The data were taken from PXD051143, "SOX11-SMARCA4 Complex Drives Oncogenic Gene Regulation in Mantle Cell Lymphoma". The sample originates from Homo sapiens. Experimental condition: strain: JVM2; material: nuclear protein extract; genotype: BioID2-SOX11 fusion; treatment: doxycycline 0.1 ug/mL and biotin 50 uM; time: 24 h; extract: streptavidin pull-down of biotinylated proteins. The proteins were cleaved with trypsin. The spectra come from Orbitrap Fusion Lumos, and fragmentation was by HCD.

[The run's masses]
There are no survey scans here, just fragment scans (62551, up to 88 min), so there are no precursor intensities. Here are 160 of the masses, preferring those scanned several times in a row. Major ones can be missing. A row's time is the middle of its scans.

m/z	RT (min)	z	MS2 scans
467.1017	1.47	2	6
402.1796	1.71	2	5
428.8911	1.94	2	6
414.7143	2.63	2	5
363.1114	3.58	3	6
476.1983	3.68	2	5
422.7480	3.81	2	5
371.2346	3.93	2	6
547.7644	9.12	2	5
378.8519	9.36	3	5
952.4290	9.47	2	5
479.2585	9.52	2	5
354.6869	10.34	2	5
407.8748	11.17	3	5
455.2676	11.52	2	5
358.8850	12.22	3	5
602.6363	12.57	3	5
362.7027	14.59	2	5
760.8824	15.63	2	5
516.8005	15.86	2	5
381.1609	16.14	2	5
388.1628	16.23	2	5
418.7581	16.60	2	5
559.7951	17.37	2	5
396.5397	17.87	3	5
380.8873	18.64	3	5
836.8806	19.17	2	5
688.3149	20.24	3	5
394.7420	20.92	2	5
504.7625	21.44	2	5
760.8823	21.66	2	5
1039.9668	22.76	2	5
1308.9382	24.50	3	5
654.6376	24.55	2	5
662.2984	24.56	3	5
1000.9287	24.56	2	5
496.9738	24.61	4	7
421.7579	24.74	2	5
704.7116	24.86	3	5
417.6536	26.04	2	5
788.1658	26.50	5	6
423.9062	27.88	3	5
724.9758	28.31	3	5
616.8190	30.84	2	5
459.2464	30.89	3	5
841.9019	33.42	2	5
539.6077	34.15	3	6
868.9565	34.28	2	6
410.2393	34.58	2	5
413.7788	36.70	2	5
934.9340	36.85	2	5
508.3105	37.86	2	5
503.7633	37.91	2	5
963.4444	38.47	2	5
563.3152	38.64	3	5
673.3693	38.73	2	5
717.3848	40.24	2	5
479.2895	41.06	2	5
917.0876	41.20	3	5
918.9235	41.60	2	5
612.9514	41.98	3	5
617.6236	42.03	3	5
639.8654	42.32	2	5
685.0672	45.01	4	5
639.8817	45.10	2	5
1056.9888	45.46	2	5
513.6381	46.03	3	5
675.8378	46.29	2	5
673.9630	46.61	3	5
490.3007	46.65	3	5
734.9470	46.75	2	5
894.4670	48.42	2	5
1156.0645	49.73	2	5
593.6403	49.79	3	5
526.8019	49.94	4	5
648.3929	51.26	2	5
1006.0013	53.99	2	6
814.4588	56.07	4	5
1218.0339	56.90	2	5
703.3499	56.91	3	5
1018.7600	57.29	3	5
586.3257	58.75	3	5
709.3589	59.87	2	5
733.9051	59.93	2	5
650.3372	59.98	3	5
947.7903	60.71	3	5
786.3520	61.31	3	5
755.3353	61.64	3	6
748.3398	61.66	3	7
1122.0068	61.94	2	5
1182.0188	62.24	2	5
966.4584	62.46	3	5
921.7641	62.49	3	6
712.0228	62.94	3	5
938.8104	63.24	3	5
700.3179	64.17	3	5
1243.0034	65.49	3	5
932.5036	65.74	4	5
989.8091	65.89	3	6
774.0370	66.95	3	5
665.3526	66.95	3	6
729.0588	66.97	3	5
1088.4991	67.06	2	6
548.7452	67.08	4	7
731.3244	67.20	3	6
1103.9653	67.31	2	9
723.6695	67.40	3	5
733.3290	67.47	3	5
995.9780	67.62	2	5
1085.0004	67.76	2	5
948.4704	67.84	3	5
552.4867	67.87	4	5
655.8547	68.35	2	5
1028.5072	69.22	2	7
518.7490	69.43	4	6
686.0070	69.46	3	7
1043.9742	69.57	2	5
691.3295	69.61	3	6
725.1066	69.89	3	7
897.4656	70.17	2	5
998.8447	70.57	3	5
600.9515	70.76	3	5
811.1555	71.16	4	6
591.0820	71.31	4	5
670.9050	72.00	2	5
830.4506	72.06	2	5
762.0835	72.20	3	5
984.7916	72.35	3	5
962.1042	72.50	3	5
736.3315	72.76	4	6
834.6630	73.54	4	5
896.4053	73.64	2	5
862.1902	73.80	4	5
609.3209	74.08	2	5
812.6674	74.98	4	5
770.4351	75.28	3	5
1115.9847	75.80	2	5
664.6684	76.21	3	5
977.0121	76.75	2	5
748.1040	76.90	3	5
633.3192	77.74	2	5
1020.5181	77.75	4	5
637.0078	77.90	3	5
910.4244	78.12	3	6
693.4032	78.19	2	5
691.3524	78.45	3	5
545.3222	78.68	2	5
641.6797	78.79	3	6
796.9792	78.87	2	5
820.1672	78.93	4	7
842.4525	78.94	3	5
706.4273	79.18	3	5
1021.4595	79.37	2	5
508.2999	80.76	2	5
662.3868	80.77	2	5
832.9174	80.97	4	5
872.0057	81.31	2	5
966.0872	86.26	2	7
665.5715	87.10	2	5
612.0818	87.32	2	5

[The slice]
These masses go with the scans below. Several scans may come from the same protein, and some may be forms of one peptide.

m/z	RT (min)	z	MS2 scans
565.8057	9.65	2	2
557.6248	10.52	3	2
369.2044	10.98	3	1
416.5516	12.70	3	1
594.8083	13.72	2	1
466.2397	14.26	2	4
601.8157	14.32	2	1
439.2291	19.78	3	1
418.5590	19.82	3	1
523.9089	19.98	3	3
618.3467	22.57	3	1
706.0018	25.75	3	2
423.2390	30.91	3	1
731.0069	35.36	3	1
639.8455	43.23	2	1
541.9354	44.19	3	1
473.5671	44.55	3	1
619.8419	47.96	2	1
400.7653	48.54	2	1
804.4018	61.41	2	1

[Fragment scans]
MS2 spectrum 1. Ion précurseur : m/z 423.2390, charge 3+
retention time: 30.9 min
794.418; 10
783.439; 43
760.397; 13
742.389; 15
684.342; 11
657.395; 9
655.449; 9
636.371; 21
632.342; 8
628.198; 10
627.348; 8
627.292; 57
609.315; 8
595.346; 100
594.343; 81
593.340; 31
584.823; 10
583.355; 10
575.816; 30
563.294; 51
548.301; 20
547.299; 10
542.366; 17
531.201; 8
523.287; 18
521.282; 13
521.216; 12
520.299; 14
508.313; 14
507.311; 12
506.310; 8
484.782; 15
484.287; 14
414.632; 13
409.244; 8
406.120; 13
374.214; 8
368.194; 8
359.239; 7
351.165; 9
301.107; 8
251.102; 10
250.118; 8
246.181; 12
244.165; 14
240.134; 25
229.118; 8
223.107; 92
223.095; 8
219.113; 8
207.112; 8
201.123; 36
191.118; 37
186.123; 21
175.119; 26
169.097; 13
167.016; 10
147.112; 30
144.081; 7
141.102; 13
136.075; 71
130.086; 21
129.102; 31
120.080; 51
Best candidate: VEAK[Carbamidomethyl]FINYVK 90%
Peak annotations:
794.418; 10 [?]
783.439; 43 [y6]
760.397; 13 [?]
742.389; 15 [?]
684.342; 11 [?]
657.395; 9 [?]
655.449; 9 [?]
636.371; 21 [y5]
632.342; 8 [b5]
628.198; 10 [?]
627.348; 8 [?]
627.292; 57 [?]
609.315; 8 [?]
595.346; 100 [?]
594.343; 81 [?]
593.340; 31 [?]
584.823; 10 [y9^2]
583.355; 10 [?]
575.816; 30 [y9-18^2]
563.294; 51 [?]
548.301; 20 [?]
547.299; 10 [?]
542.366; 17 [?]
531.201; 8 [?]
523.287; 18 [y4]
521.282; 13 [?]
521.216; 12 [?]
520.299; 14 [y8^2]
508.313; 14 [?]
507.311; 12 [?]
506.310; 8 [?]
484.782; 15 [y7^2]
484.287; 14 [?]
414.632; 13 [?]
409.244; 8 [y3]
406.120; 13 [?]
374.214; 8 [?]
368.194; 8 [?]
359.239; 7 [?]
351.165; 9 [?]
301.107; 8 [?]
251.102; 10 [?]
250.118; 8 [?]
246.181; 12 [y2]
244.165; 14 [?]
240.134; 25 [?]
229.118; 8 [b2]
223.107; 92 [?]
223.095; 8 [?]
219.113; 8 [?]
207.112; 8 [?]
201.123; 36 [a2]
191.118; 37 [?]
186.123; 21 [?]
175.119; 26 [?]
169.097; 13 [?]
167.016; 10 [?]
147.112; 30 [y1]
144.081; 7 [?]
141.102; 13 [?]
136.075; 71 [immonium Y]
130.086; 21 [y1-17]
129.102; 31 [y1-18]
120.080; 51 [immonium F]

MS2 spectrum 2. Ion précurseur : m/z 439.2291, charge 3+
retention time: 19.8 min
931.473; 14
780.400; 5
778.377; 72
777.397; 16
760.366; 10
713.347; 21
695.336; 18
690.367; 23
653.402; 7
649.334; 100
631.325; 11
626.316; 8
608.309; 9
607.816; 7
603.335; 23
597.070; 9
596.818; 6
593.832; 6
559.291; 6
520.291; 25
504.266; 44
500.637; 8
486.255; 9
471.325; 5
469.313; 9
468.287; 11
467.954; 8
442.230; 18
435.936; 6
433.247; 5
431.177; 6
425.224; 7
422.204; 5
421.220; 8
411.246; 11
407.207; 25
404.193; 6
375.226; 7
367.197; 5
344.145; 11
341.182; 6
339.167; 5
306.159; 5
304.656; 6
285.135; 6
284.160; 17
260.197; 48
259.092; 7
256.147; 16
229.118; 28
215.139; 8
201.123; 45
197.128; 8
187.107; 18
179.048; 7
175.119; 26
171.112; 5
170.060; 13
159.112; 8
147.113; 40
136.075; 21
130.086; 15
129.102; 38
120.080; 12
Best candidate: TPK[Carboxymethyl]GPSSVEDIK 75%
Peak annotations:
931.473; 14 [y9]
780.400; 5 [?]
778.377; 72 [?]
777.397; 16 [y7]
760.366; 10 [y7-17]
713.347; 21 [b7]
695.336; 18 [b7-18]
690.367; 23 [y6]
653.402; 7 [?]
649.334; 100 [?]
631.325; 11 [?]
626.316; 8 [b6]
608.309; 9 [b6-18]
607.816; 7 [y11^2]
603.335; 23 [y5]
597.070; 9 [?]
596.818; 6 [?]
593.832; 6 [?]
559.291; 6 [y10^2]
520.291; 25 [?]
504.266; 44 [y4]
500.637; 8 [?]
486.255; 9 [y4-18]
471.325; 5 [?]
469.313; 9 [?]
468.287; 11 [?]
467.954; 8 [?]
442.230; 18 [b4]
435.936; 6 [?]
433.247; 5 [?]
431.177; 6 [internal SVED]
425.224; 7 [?]
422.204; 5 [?]
421.220; 8 [?]
411.246; 11 [?]
407.207; 25 [?]
404.193; 6 [?]
375.226; 7 [y3]
367.197; 5 [b3-18]
344.145; 11 [internal VED]
341.182; 6 [internal PK[Carboxymethyl]G]
339.167; 5 [?]
306.159; 5 [?]
304.656; 6 [b6-18^2]
285.135; 6 [?]
284.160; 17 [?]
260.197; 48 [y2]
259.092; 7 [?]
256.147; 16 [?]
229.118; 28 [?]
215.139; 8 [?]
201.123; 45 [?]
197.128; 8 [?]
187.107; 18 [?]
179.048; 7 [?]
175.119; 26 [?]
171.112; 5 [a2]
170.060; 13 [?]
159.112; 8 [?]
147.113; 40 [y1]
136.075; 21 [?]
130.086; 15 [y1-17]
129.102; 38 [y1-18]
120.080; 12 [?]

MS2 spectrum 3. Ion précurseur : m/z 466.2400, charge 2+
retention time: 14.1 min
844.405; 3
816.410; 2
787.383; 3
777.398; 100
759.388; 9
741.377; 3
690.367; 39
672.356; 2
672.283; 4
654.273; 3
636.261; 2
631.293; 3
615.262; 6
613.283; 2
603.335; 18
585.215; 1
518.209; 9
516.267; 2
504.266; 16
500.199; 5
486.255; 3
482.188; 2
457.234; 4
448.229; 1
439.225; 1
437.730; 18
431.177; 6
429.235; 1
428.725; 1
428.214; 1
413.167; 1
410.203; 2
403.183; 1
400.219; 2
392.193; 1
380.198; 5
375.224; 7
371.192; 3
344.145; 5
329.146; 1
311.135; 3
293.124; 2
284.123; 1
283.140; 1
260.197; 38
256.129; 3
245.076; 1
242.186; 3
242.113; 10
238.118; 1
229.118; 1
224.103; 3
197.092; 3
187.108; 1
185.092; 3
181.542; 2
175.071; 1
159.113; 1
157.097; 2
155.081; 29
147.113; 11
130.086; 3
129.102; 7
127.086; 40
Best candidate: GPSSVEDIK 99%
Peak annotations:
844.405; 3 [?]
816.410; 2 [?]
787.383; 3 [?]
777.398; 100 [y7]
759.388; 9 [y7-18]
741.377; 3 [?]
690.367; 39 [y6]
672.356; 2 [y6-18]
672.283; 4 [b7]
654.273; 3 [b7-18]
636.261; 2 [?]
631.293; 3 [?]
615.262; 6 [internal PSSVED]
613.283; 2 [?]
603.335; 18 [y5]
585.215; 1 [?]
518.209; 9 [?]
516.267; 2 [?]
504.266; 16 [y4]
500.199; 5 [?]
486.255; 3 [y4-18]
482.188; 2 [?]
457.234; 4 [parent-18^2]
448.229; 1 [?]
439.225; 1 [?]
437.730; 18 [y8^2]
431.177; 6 [internal SVED]
429.235; 1 [?]
428.725; 1 [y8-18^2]
428.214; 1 [b5]
413.167; 1 [?]
410.203; 2 [b5-18]
403.183; 1 [internal SSVE]
400.219; 2 [a5]
392.193; 1 [?]
380.198; 5 [y7-18^2]
375.224; 7 [y3]
371.192; 3 [internal PSSV]
344.145; 5 [internal VED]
329.146; 1 [b4]
311.135; 3 [b4-18]
293.124; 2 [?]
284.123; 1 [?]
283.140; 1 [?]
260.197; 38 [y2]
256.129; 3 [?]
245.076; 1 [internal ED]
242.186; 3 [y2-18]
242.113; 10 [b3]
238.118; 1 [?]
229.118; 1 [internal VE]
224.103; 3 [b3-18]
197.092; 3 [?]
187.108; 1 [internal SV]
185.092; 3 [internal PS]
181.542; 2 [?]
175.071; 1 [internal SS]
159.113; 1 [internal SV-28]
157.097; 2 [internal PS-28]
155.081; 29 [b2]
147.113; 11 [y1]
130.086; 3 [y1-17]
129.102; 7 [y1-18]
127.086; 40 [a2]

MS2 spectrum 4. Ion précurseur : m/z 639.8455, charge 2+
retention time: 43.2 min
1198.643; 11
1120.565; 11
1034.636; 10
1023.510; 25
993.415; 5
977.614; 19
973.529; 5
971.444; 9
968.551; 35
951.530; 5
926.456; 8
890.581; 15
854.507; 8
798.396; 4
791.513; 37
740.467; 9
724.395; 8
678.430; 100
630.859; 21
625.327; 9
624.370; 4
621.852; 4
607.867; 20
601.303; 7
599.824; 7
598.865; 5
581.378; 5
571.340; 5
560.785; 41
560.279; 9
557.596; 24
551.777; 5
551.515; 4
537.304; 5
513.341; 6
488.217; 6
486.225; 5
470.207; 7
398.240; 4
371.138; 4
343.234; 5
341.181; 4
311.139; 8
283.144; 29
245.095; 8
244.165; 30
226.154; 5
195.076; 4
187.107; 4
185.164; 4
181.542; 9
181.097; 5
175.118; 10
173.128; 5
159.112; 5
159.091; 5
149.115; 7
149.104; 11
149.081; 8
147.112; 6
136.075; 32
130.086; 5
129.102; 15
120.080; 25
Best candidate: FYNNVQGLVPK 99%
Peak annotations:
1198.643; 11 [?]
1120.565; 11 [?]
1034.636; 10 [?]
1023.510; 25 [?]
993.415; 5 [?]
977.614; 19 [?]
973.529; 5 [?]
971.444; 9 [?]
968.551; 35 [y9]
951.530; 5 [y9-17]
926.456; 8 [?]
890.581; 15 [?]
854.507; 8 [y8]
798.396; 4 [?]
791.513; 37 [?]
740.467; 9 [y7]
724.395; 8 [?]
678.430; 100 [?]
630.859; 21 [?]
625.327; 9 [?]
624.370; 4 [y6-17]
621.852; 4 [?]
607.867; 20 [?]
601.303; 7 [?]
599.824; 7 [?]
598.865; 5 [?]
581.378; 5 [?]
571.340; 5 [?]
560.785; 41 [?]
560.279; 9 [?]
557.596; 24 [?]
551.777; 5 [?]
551.515; 4 [?]
537.304; 5 [?]
513.341; 6 [y5]
488.217; 6 [?]
486.225; 5 [?]
470.207; 7 [?]
398.240; 4 [internal VQGL]
371.138; 4 [?]
343.234; 5 [y3]
341.181; 4 [?]
311.139; 8 [b2]
283.144; 29 [a2]
245.095; 8 [?]
244.165; 30 [y2]
226.154; 5 [y2-18]
195.076; 4 [?]
187.107; 4 [?]
185.164; 4 [?]
181.542; 9 [?]
181.097; 5 [?]
175.118; 10 [?]
173.128; 5 [?]
159.112; 5 [?]
159.091; 5 [?]
149.115; 7 [?]
149.104; 11 [?]
149.081; 8 [?]
147.112; 6 [y1]
136.075; 32 [immonium Y]
130.086; 5 [y1-17]
129.102; 15 [y1-18]
120.080; 25 [immonium F]
Further peaks fit a co-eluting peptide: M[Oxidation]PGSVIPPPLVR [z=2] - 175.118 [y1] | 245.095 [b2] | 488.217 [b5] | 581.378 [y5] | 601.303 [b6] | 678.430 [y6] | 791.513 [y7] | 890.581 [y8] | 977.614 [y9] | 1034.636 [y10]

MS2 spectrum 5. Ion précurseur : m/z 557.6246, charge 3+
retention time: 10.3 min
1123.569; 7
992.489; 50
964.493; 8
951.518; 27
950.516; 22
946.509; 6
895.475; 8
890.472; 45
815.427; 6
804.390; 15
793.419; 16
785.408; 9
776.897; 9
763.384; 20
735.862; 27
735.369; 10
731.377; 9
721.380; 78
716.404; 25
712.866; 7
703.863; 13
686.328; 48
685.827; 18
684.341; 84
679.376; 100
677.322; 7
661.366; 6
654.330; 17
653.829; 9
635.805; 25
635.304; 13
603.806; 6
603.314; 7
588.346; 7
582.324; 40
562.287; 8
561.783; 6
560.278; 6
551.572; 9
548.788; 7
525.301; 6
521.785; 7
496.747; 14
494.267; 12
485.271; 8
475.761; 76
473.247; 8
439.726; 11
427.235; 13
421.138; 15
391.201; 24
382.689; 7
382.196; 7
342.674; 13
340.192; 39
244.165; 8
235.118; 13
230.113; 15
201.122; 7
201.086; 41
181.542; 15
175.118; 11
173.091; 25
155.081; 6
Best candidate: TQSRPGGPPNPPGPSPK 99%
Peak annotations:
1123.569; 7 [?]
992.489; 50 [b10]
964.493; 8 [a10]
951.518; 27 [?]
950.516; 22 [?]
946.509; 6 [?]
895.475; 8 [?]
890.472; 45 [y9]
815.427; 6 [?]
804.390; 15 [?]
793.419; 16 [y8]
785.408; 9 [y16^2]
776.897; 9 [y16-17^2]
763.384; 20 [b8-18]
735.862; 27 [?]
735.369; 10 [?]
731.377; 9 [?]
721.380; 78 [y15^2]
716.404; 25 [?]
712.866; 7 [y15-17^2]
703.863; 13 [?]
686.328; 48 [?]
685.827; 18 [?]
684.341; 84 [b7]
679.376; 100 [y7]
677.322; 7 [?]
661.366; 6 [y7-18]
654.330; 17 [?]
653.829; 9 [?]
635.805; 25 [?]
635.304; 13 [?]
603.806; 6 [?]
603.314; 7 [?]
588.346; 7 [?]
582.324; 40 [y6]
562.287; 8 [?]
561.783; 6 [?]
560.278; 6 [internal PPNPPG]
551.572; 9 [?]
548.788; 7 [?]
525.301; 6 [?]
521.785; 7 [?]
496.747; 14 [b10^2]
494.267; 12 [y10^2]
485.271; 8 [y5]
475.761; 76 [?]
473.247; 8 [b4]
439.726; 11 [b9^2]
427.235; 13 [?]
421.138; 15 [?]
391.201; 24 [b8^2]
382.689; 7 [b8-17^2]
382.196; 7 [b8-18^2]
342.674; 13 [b7^2]
340.192; 39 [y7^2]
244.165; 8 [y2]
235.118; 13 [?]
230.113; 15 [b2]
201.122; 7 [?]
201.086; 41 [?]
181.542; 15 [?]
175.118; 11 [?]
173.091; 25 [?]
155.081; 6 [internal PG]

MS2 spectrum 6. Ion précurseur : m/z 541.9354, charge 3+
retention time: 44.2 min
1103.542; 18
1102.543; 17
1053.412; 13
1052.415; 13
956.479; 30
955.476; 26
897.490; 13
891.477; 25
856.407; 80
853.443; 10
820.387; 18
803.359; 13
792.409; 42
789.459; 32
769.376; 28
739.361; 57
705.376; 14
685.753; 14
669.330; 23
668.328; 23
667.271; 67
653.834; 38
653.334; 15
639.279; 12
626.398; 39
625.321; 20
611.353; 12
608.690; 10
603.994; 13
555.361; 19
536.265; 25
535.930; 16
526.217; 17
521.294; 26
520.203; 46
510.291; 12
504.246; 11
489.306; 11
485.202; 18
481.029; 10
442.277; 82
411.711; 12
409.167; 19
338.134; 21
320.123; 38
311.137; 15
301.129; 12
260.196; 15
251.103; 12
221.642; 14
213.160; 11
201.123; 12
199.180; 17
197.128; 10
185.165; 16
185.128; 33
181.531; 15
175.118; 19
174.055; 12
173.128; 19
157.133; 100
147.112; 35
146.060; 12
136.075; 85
Best candidate: AISSYFVSTM[Oxidation]SSSIK 99%
Peak annotations:
1103.542; 18 [y10 M+1]
1102.543; 17 [y10]
1053.412; 13 [?]
1052.415; 13 [?]
956.479; 30 [b9]
955.476; 26 [y9]
897.490; 13 [?]
891.477; 25 [y9-64]
856.407; 80 [y8]
853.443; 10 [?]
820.387; 18 [?]
803.359; 13 [?]
792.409; 42 [y8-64]
789.459; 32 [?]
769.376; 28 [y7]
739.361; 57 [?]
705.376; 14 [y7-64]
685.753; 14 [?]
669.330; 23 [b6]
668.328; 23 [y6]
667.271; 67 [?]
653.834; 38 [?]
653.334; 15 [?]
639.279; 12 [?]
626.398; 39 [?]
625.321; 20 [?]
611.353; 12 [?]
608.690; 10 [?]
603.994; 13 [?]
555.361; 19 [?]
536.265; 25 [parent-17^3]
535.930; 16 [parent-18^3]
526.217; 17 [?]
521.294; 26 [y5]
520.203; 46 [?]
510.291; 12 [?]
504.246; 11 [b5-18]
489.306; 11 [?]
485.202; 18 [internal SSYF]
481.029; 10 [?]
442.277; 82 [?]
411.711; 12 [?]
409.167; 19 [?]
338.134; 21 [internal SSY]
320.123; 38 [internal SSY-18]
311.137; 15 [?]
301.129; 12 [?]
260.196; 15 [y2]
251.103; 12 [?]
221.642; 14 [?]
213.160; 11 [?]
201.123; 12 [?]
199.180; 17 [?]
197.128; 10 [?]
185.165; 16 [?]
185.128; 33 [b2]
181.531; 15 [?]
175.118; 19 [?]
174.055; 12 [?]
173.128; 19 [?]
157.133; 100 [a2]
147.112; 35 [y1]
146.060; 12 [?]
136.075; 85 [immonium Y]

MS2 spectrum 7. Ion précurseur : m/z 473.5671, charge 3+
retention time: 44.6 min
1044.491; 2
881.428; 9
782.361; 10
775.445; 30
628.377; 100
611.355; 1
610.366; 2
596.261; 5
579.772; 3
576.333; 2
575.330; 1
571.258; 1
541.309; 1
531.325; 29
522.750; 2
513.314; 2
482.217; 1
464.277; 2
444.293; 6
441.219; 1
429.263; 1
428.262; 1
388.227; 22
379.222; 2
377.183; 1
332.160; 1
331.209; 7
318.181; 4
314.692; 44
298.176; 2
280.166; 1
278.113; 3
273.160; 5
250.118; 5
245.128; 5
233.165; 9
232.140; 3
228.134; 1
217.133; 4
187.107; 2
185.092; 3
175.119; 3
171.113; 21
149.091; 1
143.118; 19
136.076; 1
Best candidate: FINYVK[Carboxymethyl]NC[Carbamidomethyl]FR 40%
Peak annotations:
1044.491; 2 [y7]
881.428; 9 [y6]
782.361; 10 [y5]
775.445; 30 [?]
628.377; 100 [?]
611.355; 1 [?]
610.366; 2 [?]
596.261; 5 [y4]
579.772; 3 [y8^2]
576.333; 2 [?]
575.330; 1 [?]
571.258; 1 [y8-17^2]
541.309; 1 [?]
531.325; 29 [?]
522.750; 2 [y7^2]
513.314; 2 [?]
482.217; 1 [y3]
464.277; 2 [?]
444.293; 6 [?]
441.219; 1 [y6^2]
429.263; 1 [?]
428.262; 1 [?]
388.227; 22 [?]
379.222; 2 [?]
377.183; 1 [?]
332.160; 1 [?]
331.209; 7 [?]
318.181; 4 [?]
314.692; 44 [?]
298.176; 2 [?]
280.166; 1 [?]
278.113; 3 [?]
273.160; 5 [?]
250.118; 5 [?]
245.128; 5 [?]
233.165; 9 [a2]
232.140; 3 [?]
228.134; 1 [?]
217.133; 4 [?]
187.107; 2 [?]
185.092; 3 [?]
175.119; 3 [y1]
171.113; 21 [?]
149.091; 1 [?]
143.118; 19 [?]
136.076; 1 [immonium Y]

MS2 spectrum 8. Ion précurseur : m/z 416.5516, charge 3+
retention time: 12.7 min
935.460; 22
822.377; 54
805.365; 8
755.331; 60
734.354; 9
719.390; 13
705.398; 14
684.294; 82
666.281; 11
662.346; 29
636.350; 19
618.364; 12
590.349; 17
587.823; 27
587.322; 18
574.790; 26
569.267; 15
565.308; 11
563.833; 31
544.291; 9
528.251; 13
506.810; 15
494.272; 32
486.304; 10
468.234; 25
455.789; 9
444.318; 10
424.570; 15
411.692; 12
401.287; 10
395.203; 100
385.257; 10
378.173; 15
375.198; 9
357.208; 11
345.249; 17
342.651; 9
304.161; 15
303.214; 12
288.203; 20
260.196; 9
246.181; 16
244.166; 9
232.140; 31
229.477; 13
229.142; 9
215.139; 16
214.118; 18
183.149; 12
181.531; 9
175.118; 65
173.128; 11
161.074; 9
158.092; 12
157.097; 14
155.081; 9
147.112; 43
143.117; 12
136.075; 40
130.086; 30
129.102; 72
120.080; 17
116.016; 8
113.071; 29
Best candidate: VGGVLC[Carbamidomethyl]TEEKR 99%
Peak annotations:
935.460; 22 [y7]
822.377; 54 [y6]
805.365; 8 [?]
755.331; 60 [?]
734.354; 9 [?]
719.390; 13 [?]
705.398; 14 [?]
684.294; 82 [?]
666.281; 11 [?]
662.346; 29 [y5]
636.350; 19 [?]
618.364; 12 [?]
590.349; 17 [?]
587.823; 27 [?]
587.322; 18 [?]
574.790; 26 [y10^2]
569.267; 15 [?]
565.308; 11 [?]
563.833; 31 [?]
544.291; 9 [?]
528.251; 13 [?]
506.810; 15 [?]
494.272; 32 [?]
486.304; 10 [?]
468.234; 25 [y7^2]
455.789; 9 [?]
444.318; 10 [?]
424.570; 15 [?]
411.692; 12 [y6^2]
401.287; 10 [?]
395.203; 100 [?]
385.257; 10 [?]
378.173; 15 [?]
375.198; 9 [?]
357.208; 11 [?]
345.249; 17 [?]
342.651; 9 [?]
304.161; 15 [?]
303.214; 12 [y2]
288.203; 20 [?]
260.196; 9 [?]
246.181; 16 [?]
244.166; 9 [?]
232.140; 31 [?]
229.477; 13 [?]
229.142; 9 [?]
215.139; 16 [?]
214.118; 18 [b3]
183.149; 12 [?]
181.531; 9 [?]
175.118; 65 [y1]
173.128; 11 [?]
161.074; 9 [?]
158.092; 12 [y1-17]
157.097; 14 [b2]
155.081; 9 [?]
147.112; 43 [?]
143.117; 12 [?]
136.075; 40 [?]
130.086; 30 [?]
129.102; 72 [a2]
120.080; 17 [?]
116.016; 8 [?]
113.071; 29 [?]

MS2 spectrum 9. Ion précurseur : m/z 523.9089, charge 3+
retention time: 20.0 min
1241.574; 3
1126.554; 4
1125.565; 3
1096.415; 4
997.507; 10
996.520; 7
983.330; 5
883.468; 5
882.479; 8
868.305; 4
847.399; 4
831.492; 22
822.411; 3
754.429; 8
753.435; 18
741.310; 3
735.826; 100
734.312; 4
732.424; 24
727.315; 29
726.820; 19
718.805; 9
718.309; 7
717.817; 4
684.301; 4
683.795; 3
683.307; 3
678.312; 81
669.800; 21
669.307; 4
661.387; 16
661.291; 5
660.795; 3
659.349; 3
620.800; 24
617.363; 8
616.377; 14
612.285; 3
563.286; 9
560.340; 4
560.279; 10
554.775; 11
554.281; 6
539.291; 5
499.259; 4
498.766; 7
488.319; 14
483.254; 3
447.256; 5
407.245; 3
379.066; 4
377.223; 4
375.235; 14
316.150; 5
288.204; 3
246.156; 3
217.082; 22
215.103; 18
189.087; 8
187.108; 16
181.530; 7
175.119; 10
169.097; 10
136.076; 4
Best candidate: VDN[Deamidated]DENEHQLSLR 90%
Peak annotations:
1241.574; 3 [?]
1126.554; 4 [?]
1125.565; 3 [y9]
1096.415; 4 [?]
997.507; 10 [?]
996.520; 7 [y8]
983.330; 5 [?]
883.468; 5 [?]
882.479; 8 [y7]
868.305; 4 [?]
847.399; 4 [?]
831.492; 22 [?]
822.411; 3 [?]
754.429; 8 [?]
753.435; 18 [y6]
741.310; 3 [?]
735.826; 100 [y12^2]
734.312; 4 [?]
732.424; 24 [?]
727.315; 29 [y12-17^2]
726.820; 19 [y12-18^2]
718.805; 9 [?]
718.309; 7 [?]
717.817; 4 [?]
684.301; 4 [?]
683.795; 3 [?]
683.307; 3 [?]
678.312; 81 [y11^2]
669.800; 21 [y11-17^2]
669.307; 4 [y11-18^2]
661.387; 16 [?]
661.291; 5 [?]
660.795; 3 [?]
659.349; 3 [?]
620.800; 24 [y10^2]
617.363; 8 [?]
616.377; 14 [y5]
612.285; 3 [y10-17^2]
563.286; 9 [y9^2]
560.340; 4 [?]
560.279; 10 [?]
554.775; 11 [y9-17^2]
554.281; 6 [y9-18^2]
539.291; 5 [?]
499.259; 4 [?]
498.766; 7 [y8^2]
488.319; 14 [y4]
483.254; 3 [?]
447.256; 5 [?]
407.245; 3 [?]
379.066; 4 [?]
377.223; 4 [y6^2]
375.235; 14 [y3]
316.150; 5 [?]
288.204; 3 [y2]
246.156; 3 [?]
217.082; 22 [?]
215.103; 18 [b2]
189.087; 8 [?]
187.108; 16 [a2]
181.530; 7 [?]
175.119; 10 [y1]
169.097; 10 [?]
136.076; 4 [?]

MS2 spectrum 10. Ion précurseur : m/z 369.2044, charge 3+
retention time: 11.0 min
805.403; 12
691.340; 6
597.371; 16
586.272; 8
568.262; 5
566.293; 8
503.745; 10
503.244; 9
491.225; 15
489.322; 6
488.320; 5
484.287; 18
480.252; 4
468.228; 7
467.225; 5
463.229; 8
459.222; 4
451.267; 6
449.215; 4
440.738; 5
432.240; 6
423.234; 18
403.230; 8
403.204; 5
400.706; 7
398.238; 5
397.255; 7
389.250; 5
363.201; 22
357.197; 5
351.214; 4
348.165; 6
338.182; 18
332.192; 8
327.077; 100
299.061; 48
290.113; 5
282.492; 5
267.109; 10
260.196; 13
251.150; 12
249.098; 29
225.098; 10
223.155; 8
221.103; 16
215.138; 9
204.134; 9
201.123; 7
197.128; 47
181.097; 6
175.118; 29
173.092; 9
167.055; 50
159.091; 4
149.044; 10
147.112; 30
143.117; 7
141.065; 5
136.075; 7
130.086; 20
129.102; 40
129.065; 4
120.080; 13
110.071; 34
Best candidate: ELEHLSHIK 65% or LEHEISHLK 35%
Peak annotations, taking the likeliest candidate:
805.403; 12 [?]
691.340; 6 [b6-18]
597.371; 16 [y5]
586.272; 8 [?]
568.262; 5 [?]
566.293; 8 [?]
503.745; 10 [?]
503.244; 9 [?]
491.225; 15 [b4-18]
489.322; 6 [?]
488.320; 5 [?]
484.287; 18 [y4]
480.252; 4 [b8^2]
468.228; 7 [?]
467.225; 5 [internal EHLS]
463.229; 8 [?]
459.222; 4 [?]
451.267; 6 [internal LSHI]
449.215; 4 [?]
440.738; 5 [?]
432.240; 6 [y7^2]
423.234; 18 [y7-18^2]
403.230; 8 [?]
403.204; 5 [?]
400.706; 7 [?]
398.238; 5 [?]
397.255; 7 [y3]
389.250; 5 [?]
363.201; 22 [parent-18^3]
357.197; 5 [?]
351.214; 4 [?]
348.165; 6 [?]
338.182; 18 [internal HLS]
332.192; 8 [?]
327.077; 100 [?]
299.061; 48 [?]
290.113; 5 [?]
282.492; 5 [?]
267.109; 10 [?]
260.196; 13 [y2]
251.150; 12 [?]
249.098; 29 [?]
225.098; 10 [?]
223.155; 8 [?]
221.103; 16 [?]
215.138; 9 [a2]
204.134; 9 [?]
201.123; 7 [?]
197.128; 47 [?]
181.097; 6 [?]
175.118; 29 [?]
173.092; 9 [?]
167.055; 50 [?]
159.091; 4 [?]
149.044; 10 [?]
147.112; 30 [y1]
143.117; 7 [?]
141.065; 5 [?]
136.075; 7 [?]
130.086; 20 [y1-17]
129.102; 40 [y1-18]
129.065; 4 [?]
120.080; 13 [?]
110.071; 34 [immonium H]

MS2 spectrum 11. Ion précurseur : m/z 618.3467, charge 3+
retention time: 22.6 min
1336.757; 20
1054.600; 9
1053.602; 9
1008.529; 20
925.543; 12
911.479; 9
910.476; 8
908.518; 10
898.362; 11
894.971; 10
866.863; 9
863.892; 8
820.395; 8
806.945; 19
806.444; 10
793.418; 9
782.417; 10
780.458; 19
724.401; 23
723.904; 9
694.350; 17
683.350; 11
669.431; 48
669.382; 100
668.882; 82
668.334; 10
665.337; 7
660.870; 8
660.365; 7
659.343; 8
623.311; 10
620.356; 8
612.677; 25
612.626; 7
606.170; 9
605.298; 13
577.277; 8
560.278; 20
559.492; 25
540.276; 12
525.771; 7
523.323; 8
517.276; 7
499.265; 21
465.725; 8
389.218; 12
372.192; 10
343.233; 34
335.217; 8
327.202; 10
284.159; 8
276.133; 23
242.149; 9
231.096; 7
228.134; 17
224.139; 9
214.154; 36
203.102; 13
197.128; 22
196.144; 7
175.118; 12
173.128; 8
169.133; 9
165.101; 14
Best candidate: QIFQPSVQQQPTKPVK 99%
Peak annotations:
1336.757; 20 [y12]
1054.600; 9 [y9 M+1]
1053.602; 9 [y9]
1008.529; 20 [?]
925.543; 12 [y8]
911.479; 9 [?]
910.476; 8 [b8-18]
908.518; 10 [y8-17]
898.362; 11 [?]
894.971; 10 [?]
866.863; 9 [?]
863.892; 8 [?]
820.395; 8 [?]
806.945; 19 [y14^2 M+1]
806.444; 10 [y14^2]
793.418; 9 [?]
782.417; 10 [b7-18]
780.458; 19 [y7-17]
724.401; 23 [y13-17^2]
723.904; 9 [y13-18^2]
694.350; 17 [?]
683.350; 11 [b6-18]
669.431; 48 [y6]
669.382; 100 [y12^2 M+1]
668.882; 82 [y12^2]
668.334; 10 [internal PSVQQQ]
665.337; 7 [?]
660.870; 8 [y12-17^2 M+1]
660.365; 7 [y12-17^2]
659.343; 8 [?]
623.311; 10 [?]
620.356; 8 [y11^2]
612.677; 25 [?]
612.626; 7 [?]
606.170; 9 [?]
605.298; 13 [?]
577.277; 8 [?]
560.278; 20 [?]
559.492; 25 [?]
540.276; 12 [internal PSVQQ]
525.771; 7 [?]
523.323; 8 [internal PTKPV]
517.276; 7 [b4]
499.265; 21 [b4-18]
465.725; 8 [?]
389.218; 12 [b3]
372.192; 10 [b3-17]
343.233; 34 [y3]
335.217; 8 [y6^2]
327.202; 10 [internal PTK]
284.159; 8 [internal PSV]
276.133; 23 [internal FQ]
242.149; 9 [b2]
231.096; 7 [?]
228.134; 17 [internal VQ]
224.139; 9 [b2-18]
214.154; 36 [a2]
203.102; 13 [?]
197.128; 22 [internal PV]
196.144; 7 [?]
175.118; 12 [?]
173.128; 8 [?]
169.133; 9 [internal PV-28]
165.101; 14 [?]

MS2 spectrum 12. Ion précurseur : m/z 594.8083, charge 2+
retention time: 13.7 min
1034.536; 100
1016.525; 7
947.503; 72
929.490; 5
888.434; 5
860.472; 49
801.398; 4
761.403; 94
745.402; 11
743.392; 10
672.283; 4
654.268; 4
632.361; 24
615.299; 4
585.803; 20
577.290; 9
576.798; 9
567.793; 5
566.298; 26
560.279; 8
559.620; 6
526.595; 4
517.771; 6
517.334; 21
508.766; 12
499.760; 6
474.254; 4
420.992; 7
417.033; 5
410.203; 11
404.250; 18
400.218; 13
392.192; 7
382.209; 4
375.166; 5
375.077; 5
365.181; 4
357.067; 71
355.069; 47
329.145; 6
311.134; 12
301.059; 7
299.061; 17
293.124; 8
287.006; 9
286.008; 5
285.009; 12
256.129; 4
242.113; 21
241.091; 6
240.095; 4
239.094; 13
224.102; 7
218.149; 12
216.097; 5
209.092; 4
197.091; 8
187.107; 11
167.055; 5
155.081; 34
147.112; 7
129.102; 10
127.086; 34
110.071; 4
Against scan 3, the neutral mass is about 257.14 Da heavier. The peaks in common include scan 3's b2, b3, b4, b7 and y1. Shifted by that mass: that scan's y2 to 517.334 (y4 here), y3 to 632.361 (y5 here), y4 to 761.403 (y6 here), y5 to 860.472 (y7 here), y6 to 947.503 (y8 here).
Best candidate: GPSSVEDIK[Carboxymethyl]AK 75%
Peak annotations:
1034.536; 100 [y9]
1016.525; 7 [y9-18]
947.503; 72 [y8]
929.490; 5 [y8-18]
888.434; 5 [?]
860.472; 49 [y7]
801.398; 4 [?]
761.403; 94 [y6]
745.402; 11 [?]
743.392; 10 [y6-18]
672.283; 4 [b7]
654.268; 4 [b7-18]
632.361; 24 [y5]
615.299; 4 [?]
585.803; 20 [parent-18^2]
577.290; 9 [?]
576.798; 9 [?]
567.793; 5 [?]
566.298; 26 [y10^2]
560.279; 8 [?]
559.620; 6 [?]
526.595; 4 [?]
517.771; 6 [y9^2]
517.334; 21 [y4]
508.766; 12 [y9-18^2]
499.760; 6 [?]
474.254; 4 [y8^2]
420.992; 7 [?]
417.033; 5 [?]
410.203; 11 [b5-18]
404.250; 18 [y3]
400.218; 13 [?]
392.192; 7 [?]
382.209; 4 [?]
375.166; 5 [?]
375.077; 5 [?]
365.181; 4 [?]
357.067; 71 [?]
355.069; 47 [?]
329.145; 6 [b4]
311.134; 12 [b4-18]
301.059; 7 [?]
299.061; 17 [?]
293.124; 8 [?]
287.006; 9 [?]
286.008; 5 [?]
285.009; 12 [?]
256.129; 4 [?]
242.113; 21 [b3]
241.091; 6 [?]
240.095; 4 [?]
239.094; 13 [?]
224.102; 7 [b3-18]
218.149; 12 [y2]
216.097; 5 [?]
209.092; 4 [?]
197.091; 8 [?]
187.107; 11 [internal SV]
167.055; 5 [?]
155.081; 34 [b2]
147.112; 7 [y1]
129.102; 10 [y1-18]
127.086; 34 [a2]
110.071; 4 [?]

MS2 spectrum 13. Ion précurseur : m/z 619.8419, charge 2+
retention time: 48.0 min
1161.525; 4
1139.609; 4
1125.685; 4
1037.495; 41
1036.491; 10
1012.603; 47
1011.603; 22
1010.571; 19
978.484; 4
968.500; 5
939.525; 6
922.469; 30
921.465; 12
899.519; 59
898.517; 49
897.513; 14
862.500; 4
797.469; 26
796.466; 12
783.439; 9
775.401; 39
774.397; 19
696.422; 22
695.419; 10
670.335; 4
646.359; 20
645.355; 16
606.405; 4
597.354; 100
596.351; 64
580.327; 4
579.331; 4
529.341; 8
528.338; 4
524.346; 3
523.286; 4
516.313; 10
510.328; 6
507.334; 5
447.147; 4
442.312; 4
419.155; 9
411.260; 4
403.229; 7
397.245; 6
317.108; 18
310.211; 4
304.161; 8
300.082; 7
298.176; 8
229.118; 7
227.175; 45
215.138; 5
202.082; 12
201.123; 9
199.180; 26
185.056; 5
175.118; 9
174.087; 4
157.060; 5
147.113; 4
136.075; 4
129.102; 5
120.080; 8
Best candidate: VEAK[Formyl]FINYVK 40%
Peak annotations:
1161.525; 4 [?]
1139.609; 4 [y9]
1125.685; 4 [?]
1037.495; 41 [?]
1036.491; 10 [?]
1012.603; 47 [?]
1011.603; 22 [?]
1010.571; 19 [y8]
978.484; 4 [?]
968.500; 5 [?]
939.525; 6 [y7]
922.469; 30 [?]
921.465; 12 [?]
899.519; 59 [?]
898.517; 49 [?]
897.513; 14 [?]
862.500; 4 [?]
797.469; 26 [?]
796.466; 12 [?]
783.439; 9 [y6]
775.401; 39 [?]
774.397; 19 [?]
696.422; 22 [?]
695.419; 10 [?]
670.335; 4 [?]
646.359; 20 [?]
645.355; 16 [?]
606.405; 4 [?]
597.354; 100 [?]
596.351; 64 [?]
580.327; 4 [?]
579.331; 4 [?]
529.341; 8 [?]
528.338; 4 [?]
524.346; 3 [?]
523.286; 4 [y4]
516.313; 10 [?]
510.328; 6 [?]
507.334; 5 [?]
447.147; 4 [?]
442.312; 4 [?]
419.155; 9 [?]
411.260; 4 [?]
403.229; 7 [?]
397.245; 6 [?]
317.108; 18 [?]
310.211; 4 [?]
304.161; 8 [?]
300.082; 7 [?]
298.176; 8 [?]
229.118; 7 [b2]
227.175; 45 [?]
215.138; 5 [?]
202.082; 12 [?]
201.123; 9 [a2]
199.180; 26 [?]
185.056; 5 [?]
175.118; 9 [?]
174.087; 4 [?]
157.060; 5 [?]
147.113; 4 [y1]
136.075; 4 [immonium Y]
129.102; 5 [y1-18]
120.080; 8 [immonium F]

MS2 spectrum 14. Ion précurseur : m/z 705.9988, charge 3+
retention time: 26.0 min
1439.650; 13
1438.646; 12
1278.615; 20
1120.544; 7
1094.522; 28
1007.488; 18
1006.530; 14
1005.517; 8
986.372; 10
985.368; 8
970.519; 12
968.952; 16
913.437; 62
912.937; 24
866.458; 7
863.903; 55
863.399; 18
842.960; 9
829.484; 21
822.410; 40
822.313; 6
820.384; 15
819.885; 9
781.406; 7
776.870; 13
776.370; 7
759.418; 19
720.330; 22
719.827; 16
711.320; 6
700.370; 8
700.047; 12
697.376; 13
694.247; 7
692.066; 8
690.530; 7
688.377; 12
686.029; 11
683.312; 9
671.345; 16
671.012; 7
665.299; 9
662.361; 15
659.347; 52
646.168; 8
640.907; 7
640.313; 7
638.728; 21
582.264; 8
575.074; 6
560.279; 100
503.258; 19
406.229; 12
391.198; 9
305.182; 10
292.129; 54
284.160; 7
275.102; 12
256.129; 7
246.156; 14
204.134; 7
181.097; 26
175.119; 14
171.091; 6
Best candidate: YQVSSLC[Carbamidomethyl]GTDNEDKITTGK 99%
Peak annotations:
1439.650; 13 [y13 M+1]
1438.646; 12 [y13]
1278.615; 20 [y12]
1120.544; 7 [y10]
1094.522; 28 [?]
1007.488; 18 [?]
1006.530; 14 [?]
1005.517; 8 [y9]
986.372; 10 [?]
985.368; 8 [?]
970.519; 12 [?]
968.952; 16 [?]
913.437; 62 [?]
912.937; 24 [y17^2]
866.458; 7 [?]
863.903; 55 [?]
863.399; 18 [y16^2]
842.960; 9 [?]
829.484; 21 [?]
822.410; 40 [?]
822.313; 6 [?]
820.384; 15 [y15^2 M+1]
819.885; 9 [y15^2]
781.406; 7 [?]
776.870; 13 [y14^2 M+1]
776.370; 7 [y14^2]
759.418; 19 [?]
720.330; 22 [y13^2 M+1]
719.827; 16 [y13^2]
711.320; 6 [y13-17^2]
700.370; 8 [?]
700.047; 12 [?]
697.376; 13 [?]
694.247; 7 [?]
692.066; 8 [?]
690.530; 7 [?]
688.377; 12 [?]
686.029; 11 [?]
683.312; 9 [?]
671.345; 16 [?]
671.012; 7 [?]
665.299; 9 [?]
662.361; 15 [?]
659.347; 52 [?]
646.168; 8 [?]
640.907; 7 [?]
640.313; 7 [?]
638.728; 21 [?]
582.264; 8 [?]
575.074; 6 [?]
560.279; 100 [?]
503.258; 19 [?]
406.229; 12 [y4]
391.198; 9 [b3]
305.182; 10 [y3]
292.129; 54 [b2]
284.160; 7 [?]
275.102; 12 [b2-17]
256.129; 7 [?]
246.156; 14 [?]
204.134; 7 [y2]
181.097; 26 [?]
175.119; 14 [?]
171.091; 6 [?]

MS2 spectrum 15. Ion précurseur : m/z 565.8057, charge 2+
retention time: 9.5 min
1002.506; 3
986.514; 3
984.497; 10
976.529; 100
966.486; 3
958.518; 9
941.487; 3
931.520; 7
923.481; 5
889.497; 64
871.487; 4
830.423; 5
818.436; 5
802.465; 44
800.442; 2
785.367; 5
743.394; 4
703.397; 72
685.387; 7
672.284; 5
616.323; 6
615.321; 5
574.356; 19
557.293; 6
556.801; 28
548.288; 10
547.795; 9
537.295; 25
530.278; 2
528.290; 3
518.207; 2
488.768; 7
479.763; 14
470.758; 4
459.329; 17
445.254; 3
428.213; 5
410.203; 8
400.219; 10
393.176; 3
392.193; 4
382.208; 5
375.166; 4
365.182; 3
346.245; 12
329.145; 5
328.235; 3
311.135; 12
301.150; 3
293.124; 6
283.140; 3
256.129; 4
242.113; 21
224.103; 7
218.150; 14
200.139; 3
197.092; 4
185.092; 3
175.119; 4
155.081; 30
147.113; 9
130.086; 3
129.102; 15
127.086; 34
Compared with scan 3, this peptide measures about 199.13 Da heavier. Shared peaks include that scan's b2, b3, b4, b5, b7 and y1. Moved by the same mass: that scan's y2 to 459.329 (y4 here), y3 to 574.356 (y5 here), y4 to 703.397 (y6 here), y5 to 802.465 (y7 here), y6 to 889.497 (y8 here).
Best candidate: GPSSVEDIKAK 99%
Peak annotations:
1002.506; 3 [?]
986.514; 3 [?]
984.497; 10 [b10]
976.529; 100 [y9]
966.486; 3 [b10-18]
958.518; 9 [y9-18]
941.487; 3 [?]
931.520; 7 [?]
923.481; 5 [?]
889.497; 64 [y8]
871.487; 4 [y8-18]
830.423; 5 [?]
818.436; 5 [?]
802.465; 44 [y7]
800.442; 2 [?]
785.367; 5 [b8]
743.394; 4 [?]
703.397; 72 [y6]
685.387; 7 [y6-18]
672.284; 5 [b7]
616.323; 6 [?]
615.321; 5 [?]
574.356; 19 [y5]
557.293; 6 [parent-17^2]
556.801; 28 [parent-18^2]
548.288; 10 [?]
547.795; 9 [?]
537.295; 25 [y10^2]
530.278; 2 [?]
528.290; 3 [y10-18^2]
518.207; 2 [?]
488.768; 7 [y9^2]
479.763; 14 [y9-18^2]
470.758; 4 [?]
459.329; 17 [y4]
445.254; 3 [y8^2]
428.213; 5 [b5]
410.203; 8 [b5-18]
400.219; 10 [a5]
393.176; 3 [?]
392.193; 4 [?]
382.208; 5 [?]
375.166; 4 [?]
365.182; 3 [?]
346.245; 12 [y3]
329.145; 5 [b4]
328.235; 3 [y3-18]
311.135; 12 [b4-18]
301.150; 3 [a4]
293.124; 6 [?]
283.140; 3 [?]
256.129; 4 [?]
242.113; 21 [b3]
224.103; 7 [b3-18]
218.150; 14 [y2]
200.139; 3 [y2-18]
197.092; 4 [?]
185.092; 3 [internal PS]
175.119; 4 [?]
155.081; 30 [b2]
147.113; 9 [y1]
130.086; 3 [y1-17]
129.102; 15 [y1-18]
127.086; 34 [a2]

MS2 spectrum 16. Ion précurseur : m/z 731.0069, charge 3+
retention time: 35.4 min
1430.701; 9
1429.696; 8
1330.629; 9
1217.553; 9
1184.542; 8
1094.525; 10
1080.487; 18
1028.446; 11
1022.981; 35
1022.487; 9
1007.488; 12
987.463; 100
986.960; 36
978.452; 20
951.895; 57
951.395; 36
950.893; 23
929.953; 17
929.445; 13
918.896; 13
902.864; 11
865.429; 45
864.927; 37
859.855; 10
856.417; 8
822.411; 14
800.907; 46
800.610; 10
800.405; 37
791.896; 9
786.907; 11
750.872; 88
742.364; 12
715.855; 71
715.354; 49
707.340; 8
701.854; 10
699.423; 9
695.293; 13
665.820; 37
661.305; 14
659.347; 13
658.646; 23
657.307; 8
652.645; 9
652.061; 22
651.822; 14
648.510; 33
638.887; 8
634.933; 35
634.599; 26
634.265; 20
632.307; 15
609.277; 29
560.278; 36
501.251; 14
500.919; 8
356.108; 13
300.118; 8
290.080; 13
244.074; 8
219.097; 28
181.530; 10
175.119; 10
Best candidate: C[Carbamidomethyl]GSGPVHISGQHLVAVEEDAE 99%
Peak annotations:
1430.701; 9 [b14 M+1]
1429.696; 8 [b14]
1330.629; 9 [b13]
1217.553; 9 [b12]
1184.542; 8 [?]
1094.525; 10 [?]
1080.487; 18 [b11]
1028.446; 11 [?]
1022.981; 35 [?]
1022.487; 9 [b20^2]
1007.488; 12 [?]
987.463; 100 [?]
986.960; 36 [b19^2]
978.452; 20 [b19-17^2]
951.895; 57 [?]
951.395; 36 [?]
950.893; 23 [?]
929.953; 17 [b18^2 M+1]
929.445; 13 [b18^2]
918.896; 13 [?]
902.864; 11 [?]
865.429; 45 [b17^2 M+1]
864.927; 37 [b17^2]
859.855; 10 [?]
856.417; 8 [b17-17^2]
822.411; 14 [?]
800.907; 46 [b16^2 M+1]
800.610; 10 [?]
800.405; 37 [b16^2]
791.896; 9 [b16-17^2]
786.907; 11 [?]
750.872; 88 [b15^2]
742.364; 12 [b15-17^2]
715.855; 71 [b14^2 M+1]
715.354; 49 [b14^2]
707.340; 8 [?]
701.854; 10 [?]
699.423; 9 [?]
695.293; 13 [b7]
665.820; 37 [b13^2]
661.305; 14 [?]
659.347; 13 [?]
658.646; 23 [?]
657.307; 8 [b13-17^2]
652.645; 9 [?]
652.061; 22 [?]
651.822; 14 [?]
648.510; 33 [?]
638.887; 8 [?]
634.933; 35 [?]
634.599; 26 [?]
634.265; 20 [?]
632.307; 15 [?]
609.277; 29 [b12^2]
560.278; 36 [?]
501.251; 14 [?]
500.919; 8 [?]
356.108; 13 [?]
300.118; 8 [?]
290.080; 13 [?]
244.074; 8 [?]
219.097; 28 [y2]
181.530; 10 [?]
175.119; 10 [?]

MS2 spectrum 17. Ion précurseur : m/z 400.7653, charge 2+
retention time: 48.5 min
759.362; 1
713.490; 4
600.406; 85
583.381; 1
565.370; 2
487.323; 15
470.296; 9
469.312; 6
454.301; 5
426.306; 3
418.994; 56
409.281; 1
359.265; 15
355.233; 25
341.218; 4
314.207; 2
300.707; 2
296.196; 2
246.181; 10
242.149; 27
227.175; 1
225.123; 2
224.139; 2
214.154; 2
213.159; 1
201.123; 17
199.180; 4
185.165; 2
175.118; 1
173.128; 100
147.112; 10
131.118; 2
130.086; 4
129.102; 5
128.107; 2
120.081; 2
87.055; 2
Best candidate: SLLQLVK 99%
Peak annotations:
759.362; 1 [?]
713.490; 4 [y6]
600.406; 85 [y5]
583.381; 1 [y5-17]
565.370; 2 [?]
487.323; 15 [y4]
470.296; 9 [y4-17]
469.312; 6 [y4-18]
454.301; 5 [internal LQLV]
426.306; 3 [?]
418.994; 56 [?]
409.281; 1 [?]
359.265; 15 [y3]
355.233; 25 [internal LLQ]
341.218; 4 [internal QLV]
314.207; 2 [b3]
300.707; 2 [y5^2]
296.196; 2 [b3-18]
246.181; 10 [y2]
242.149; 27 [internal LQ]
227.175; 1 [internal LL]
225.123; 2 [?]
224.139; 2 [?]
214.154; 2 [internal LQ-28]
213.159; 1 [internal LV]
201.123; 17 [b2]
199.180; 4 [internal LL-28]
185.165; 2 [internal LV-28]
175.118; 1 [?]
173.128; 100 [a2]
147.112; 10 [y1]
131.118; 2 [?]
130.086; 4 [y1-17]
129.102; 5 [y1-18]
128.107; 2 [?]
120.081; 2 [?]
87.055; 2 [?]

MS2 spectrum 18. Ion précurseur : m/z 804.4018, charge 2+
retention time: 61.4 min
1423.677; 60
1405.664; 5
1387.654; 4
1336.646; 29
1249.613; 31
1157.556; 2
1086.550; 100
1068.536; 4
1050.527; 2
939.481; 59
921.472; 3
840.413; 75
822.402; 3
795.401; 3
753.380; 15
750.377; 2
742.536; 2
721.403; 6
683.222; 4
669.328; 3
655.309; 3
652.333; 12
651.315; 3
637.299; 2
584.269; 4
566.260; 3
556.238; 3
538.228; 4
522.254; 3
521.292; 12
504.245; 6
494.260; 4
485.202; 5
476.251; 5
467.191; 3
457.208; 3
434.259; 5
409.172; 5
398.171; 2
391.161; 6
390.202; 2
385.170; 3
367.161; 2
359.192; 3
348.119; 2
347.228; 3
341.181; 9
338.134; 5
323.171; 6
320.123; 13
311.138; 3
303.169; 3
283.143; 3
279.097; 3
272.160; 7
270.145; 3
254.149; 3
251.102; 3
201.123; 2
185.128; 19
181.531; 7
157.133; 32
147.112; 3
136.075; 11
Relative to scan 6, this peptide measures about 16.00 Da lighter. Shared peaks include that scan's b2, b6, y1 and y5. Shifted by that mass: scan 6's y6 to 652.333, y7 to 753.380, y8 to 840.413, y9 to 939.481, y10 to 1086.550.
Best candidate: AISSYFVSTMSSSIK 99%
Peak annotations:
1423.677; 60 [y13]
1405.664; 5 [y13-18]
1387.654; 4 [?]
1336.646; 29 [y12]
1249.613; 31 [y11]
1157.556; 2 [?]
1086.550; 100 [y10]
1068.536; 4 [y10-18]
1050.527; 2 [?]
939.481; 59 [y9]
921.472; 3 [y9-18]
840.413; 75 [y8]
822.402; 3 [y8-18]
795.401; 3 [parent-18^2]
753.380; 15 [y7]
750.377; 2 [b7-18]
742.536; 2 [?]
721.403; 6 [?]
683.222; 4 [?]
669.328; 3 [b6]
655.309; 3 [?]
652.333; 12 [y6]
651.315; 3 [b6-18]
637.299; 2 [?]
584.269; 4 [?]
566.260; 3 [?]
556.238; 3 [?]
538.228; 4 [?]
522.254; 3 [b5]
521.292; 12 [y5]
504.245; 6 [b5-18]
494.260; 4 [a5]
485.202; 5 [internal SSYF]
476.251; 5 [?]
467.191; 3 [?]
457.208; 3 [?]
434.259; 5 [y4]
409.172; 5 [?]
398.171; 2 [internal SYF]
391.161; 6 [?]
390.202; 2 [?]
385.170; 3 [?]
367.161; 2 [?]
359.192; 3 [b4]
348.119; 2 [?]
347.228; 3 [y3]
341.181; 9 [b4-18]
338.134; 5 [internal SSY]
323.171; 6 [?]
320.123; 13 [internal SSY-18]
311.138; 3 [internal YF]
303.169; 3 [?]
283.143; 3 [internal YF-28]
279.097; 3 [?]
272.160; 7 [b3]
270.145; 3 [?]
254.149; 3 [b3-18]
251.102; 3 [internal SY]
201.123; 2 [internal IS]
185.128; 19 [b2]
181.531; 7 [?]
157.133; 32 [a2]
147.112; 3 [y1]
136.075; 11 [immonium Y]

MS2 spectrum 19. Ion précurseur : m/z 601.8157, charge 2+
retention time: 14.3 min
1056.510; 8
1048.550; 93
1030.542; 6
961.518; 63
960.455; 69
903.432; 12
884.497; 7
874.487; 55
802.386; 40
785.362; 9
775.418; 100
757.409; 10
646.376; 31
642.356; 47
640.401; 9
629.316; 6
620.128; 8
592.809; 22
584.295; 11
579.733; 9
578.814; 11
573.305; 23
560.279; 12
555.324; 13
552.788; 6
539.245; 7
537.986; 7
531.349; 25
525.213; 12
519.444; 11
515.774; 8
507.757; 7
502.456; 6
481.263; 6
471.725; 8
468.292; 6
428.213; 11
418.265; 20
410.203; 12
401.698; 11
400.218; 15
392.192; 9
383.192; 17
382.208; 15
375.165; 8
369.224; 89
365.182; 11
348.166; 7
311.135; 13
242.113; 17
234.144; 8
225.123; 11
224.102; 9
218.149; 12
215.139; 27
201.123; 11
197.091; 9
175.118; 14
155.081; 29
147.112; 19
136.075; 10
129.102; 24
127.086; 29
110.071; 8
Relative to scan 15, the neutral mass is about 72.02 Da heavier. The peaks in common include scan 15's b2, b3, b5, b8, y1 and y2. Shifted by that mass: that scan's b10 to 1056.510, y3 to 418.265, y4 to 531.349, y5 to 646.376, y6 to 775.418.
Best candidate: GPSSVEDIK[Lactyl]AK 75%
Peak annotations:
1056.510; 8 [b10]
1048.550; 93 [y9]
1030.542; 6 [y9-18]
961.518; 63 [y8]
960.455; 69 [?]
903.432; 12 [?]
884.497; 7 [?]
874.487; 55 [y7]
802.386; 40 [?]
785.362; 9 [b8]
775.418; 100 [y6]
757.409; 10 [y6-18]
646.376; 31 [y5]
642.356; 47 [?]
640.401; 9 [?]
629.316; 6 [?]
620.128; 8 [?]
592.809; 22 [parent-18^2]
584.295; 11 [?]
579.733; 9 [?]
578.814; 11 [?]
573.305; 23 [y10^2]
560.279; 12 [?]
555.324; 13 [?]
552.788; 6 [?]
539.245; 7 [b6-18]
537.986; 7 [?]
531.349; 25 [y4]
525.213; 12 [?]
519.444; 11 [?]
515.774; 8 [y9-18^2]
507.757; 7 [?]
502.456; 6 [?]
481.263; 6 [y8^2]
471.725; 8 [?]
468.292; 6 [?]
428.213; 11 [b5]
418.265; 20 [y3]
410.203; 12 [b5-18]
401.698; 11 [?]
400.218; 15 [a5]
392.192; 9 [?]
383.192; 17 [?]
382.208; 15 [?]
375.165; 8 [?]
369.224; 89 [?]
365.182; 11 [?]
348.166; 7 [?]
311.135; 13 [b4-18]
242.113; 17 [b3]
234.144; 8 [?]
225.123; 11 [?]
224.102; 9 [b3-18]
218.149; 12 [y2]
215.139; 27 [?]
201.123; 11 [y2-17]
197.091; 9 [?]
175.118; 14 [?]
155.081; 29 [b2]
147.112; 19 [y1]
136.075; 10 [?]
129.102; 24 [y1-18]
127.086; 29 [a2]
110.071; 8 [?]

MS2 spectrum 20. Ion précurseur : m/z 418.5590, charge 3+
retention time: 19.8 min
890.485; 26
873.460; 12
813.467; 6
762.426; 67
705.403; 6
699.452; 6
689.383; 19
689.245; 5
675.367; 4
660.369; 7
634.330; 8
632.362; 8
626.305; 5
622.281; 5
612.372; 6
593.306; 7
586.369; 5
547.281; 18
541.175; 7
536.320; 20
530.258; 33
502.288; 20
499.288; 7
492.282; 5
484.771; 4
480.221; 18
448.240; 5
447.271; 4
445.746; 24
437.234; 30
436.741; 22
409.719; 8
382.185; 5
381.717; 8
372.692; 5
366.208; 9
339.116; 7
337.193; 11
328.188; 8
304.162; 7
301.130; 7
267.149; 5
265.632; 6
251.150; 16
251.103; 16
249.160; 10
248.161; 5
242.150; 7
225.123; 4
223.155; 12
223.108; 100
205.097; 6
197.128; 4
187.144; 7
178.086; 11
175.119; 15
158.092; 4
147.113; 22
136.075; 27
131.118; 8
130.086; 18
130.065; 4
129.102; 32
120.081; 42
Best candidate: SYIQGGRPFTK 99%
Peak annotations:
890.485; 26 [y8]
873.460; 12 [y8-17]
813.467; 6 [?]
762.426; 67 [y7]
705.403; 6 [y6]
699.452; 6 [?]
689.383; 19 [?]
689.245; 5 [?]
675.367; 4 [?]
660.369; 7 [?]
634.330; 8 [?]
632.362; 8 [?]
626.305; 5 [?]
622.281; 5 [?]
612.372; 6 [?]
593.306; 7 [?]
586.369; 5 [?]
547.281; 18 [?]
541.175; 7 [?]
536.320; 20 [?]
530.258; 33 [?]
502.288; 20 [y9^2]
499.288; 7 [?]
492.282; 5 [y4]
484.771; 4 [?]
480.221; 18 [?]
448.240; 5 [?]
447.271; 4 [?]
445.746; 24 [y8^2]
437.234; 30 [y8-17^2]
436.741; 22 [y8-18^2]
409.719; 8 [?]
382.185; 5 [?]
381.717; 8 [y7^2]
372.692; 5 [b7-18^2]
366.208; 9 [?]
339.116; 7 [?]
337.193; 11 [?]
328.188; 8 [?]
304.162; 7 [?]
301.130; 7 [?]
267.149; 5 [?]
265.632; 6 [?]
251.150; 16 [?]
251.103; 16 [b2]
249.160; 10 [?]
248.161; 5 [y2]
242.150; 7 [internal IQ]
225.123; 4 [?]
223.155; 12 [?]
223.108; 100 [a2]
205.097; 6 [?]
197.128; 4 [?]
187.144; 7 [?]
178.086; 11 [?]
175.119; 15 [?]
158.092; 4 [?]
147.113; 22 [y1]
136.075; 27 [immonium Y]
131.118; 8 [?]
130.086; 18 [y1-17]
130.065; 4 [?]
129.102; 32 [y1-18]
120.081; 42 [immonium F]

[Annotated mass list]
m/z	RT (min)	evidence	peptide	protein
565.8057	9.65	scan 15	GPSSVEDIKAK	NPM1
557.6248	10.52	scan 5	TQSRPGGPPNPPGPSPK	WIZ
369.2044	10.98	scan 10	ELEHLSHIK (uncertain)	THOC7, if the peptide is right
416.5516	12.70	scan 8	VGGVLC[Carbamidomethyl]TEEKR	UBN1
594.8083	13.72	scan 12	GPSSVEDIK[Carboxymethyl]AK (uncertain)	NPM1, if the peptide is right
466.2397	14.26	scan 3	GPSSVEDIK	NPM1
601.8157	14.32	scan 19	GPSSVEDIK[Lactyl]AK (uncertain)	NPM1, if the peptide is right
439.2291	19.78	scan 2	TPK[Carboxymethyl]GPSSVEDIK (uncertain)	NPM1, if the peptide is right
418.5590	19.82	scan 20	SYIQGGRPFTK	WIZ
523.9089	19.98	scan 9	VDN[Deamidated]DENEHQLSLR	NPM1
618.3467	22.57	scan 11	QIFQPSVQQQPTKPVK	ZMYM2
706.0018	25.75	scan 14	YQVSSLC[Carbamidomethyl]GTDNEDKITTGK	ZMYM2
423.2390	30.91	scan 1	VEAK[Carbamidomethyl]FINYVK	NPM1
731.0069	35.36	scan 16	C[Carbamidomethyl]GSGPVHISGQHLVAVEEDAE	NPM1
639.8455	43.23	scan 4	FYNNVQGLVPK	PDCD11
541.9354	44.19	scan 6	AISSYFVSTM[Oxidation]SSSIK	MACROH2A1
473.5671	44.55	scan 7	FINYVK[Carboxymethyl]NC[Carbamidomethyl]FR (only a guess)	NPM1, if the peptide is right
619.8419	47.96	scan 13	VEAK[Formyl]FINYVK (only a guess)	NPM1, if the peptide is right
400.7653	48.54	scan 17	SLLQLVK	UBN1 (or a close relative)
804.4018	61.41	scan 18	AISSYFVSTMSSSIK	MACROH2A1

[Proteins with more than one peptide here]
- Scans 1, 3, 9, 15 and 16: 5 peptides of Nucleophosmin (NPM1, P06748). These scans cover residues 33-45, 104-124, 240-250 and 264-273 of its 294 residues. Scans 2, 7, 12, 13 and 19 may belong here too.
- Scans 5 and 20: 2 peptides of Protein Wiz (WIZ, O95785). These scans cover residues 1092-1108 and 1454-1464 of its 1651 residues.
- Scans 8 and 17: 2 peptides of Ubinuclein-1 (UBN1, Q9NPG3). These scans cover residues 706-716 and 840-846 of its 1134 residues. 1 of the peptides could also come from a close relative.
- Scans 11 and 14: 2 peptides of Zinc finger MYM-type protein 2 (ZMYM2, Q9UBW7). These scans cover residues 313-328 and 1262-1280 of its 1377 residues.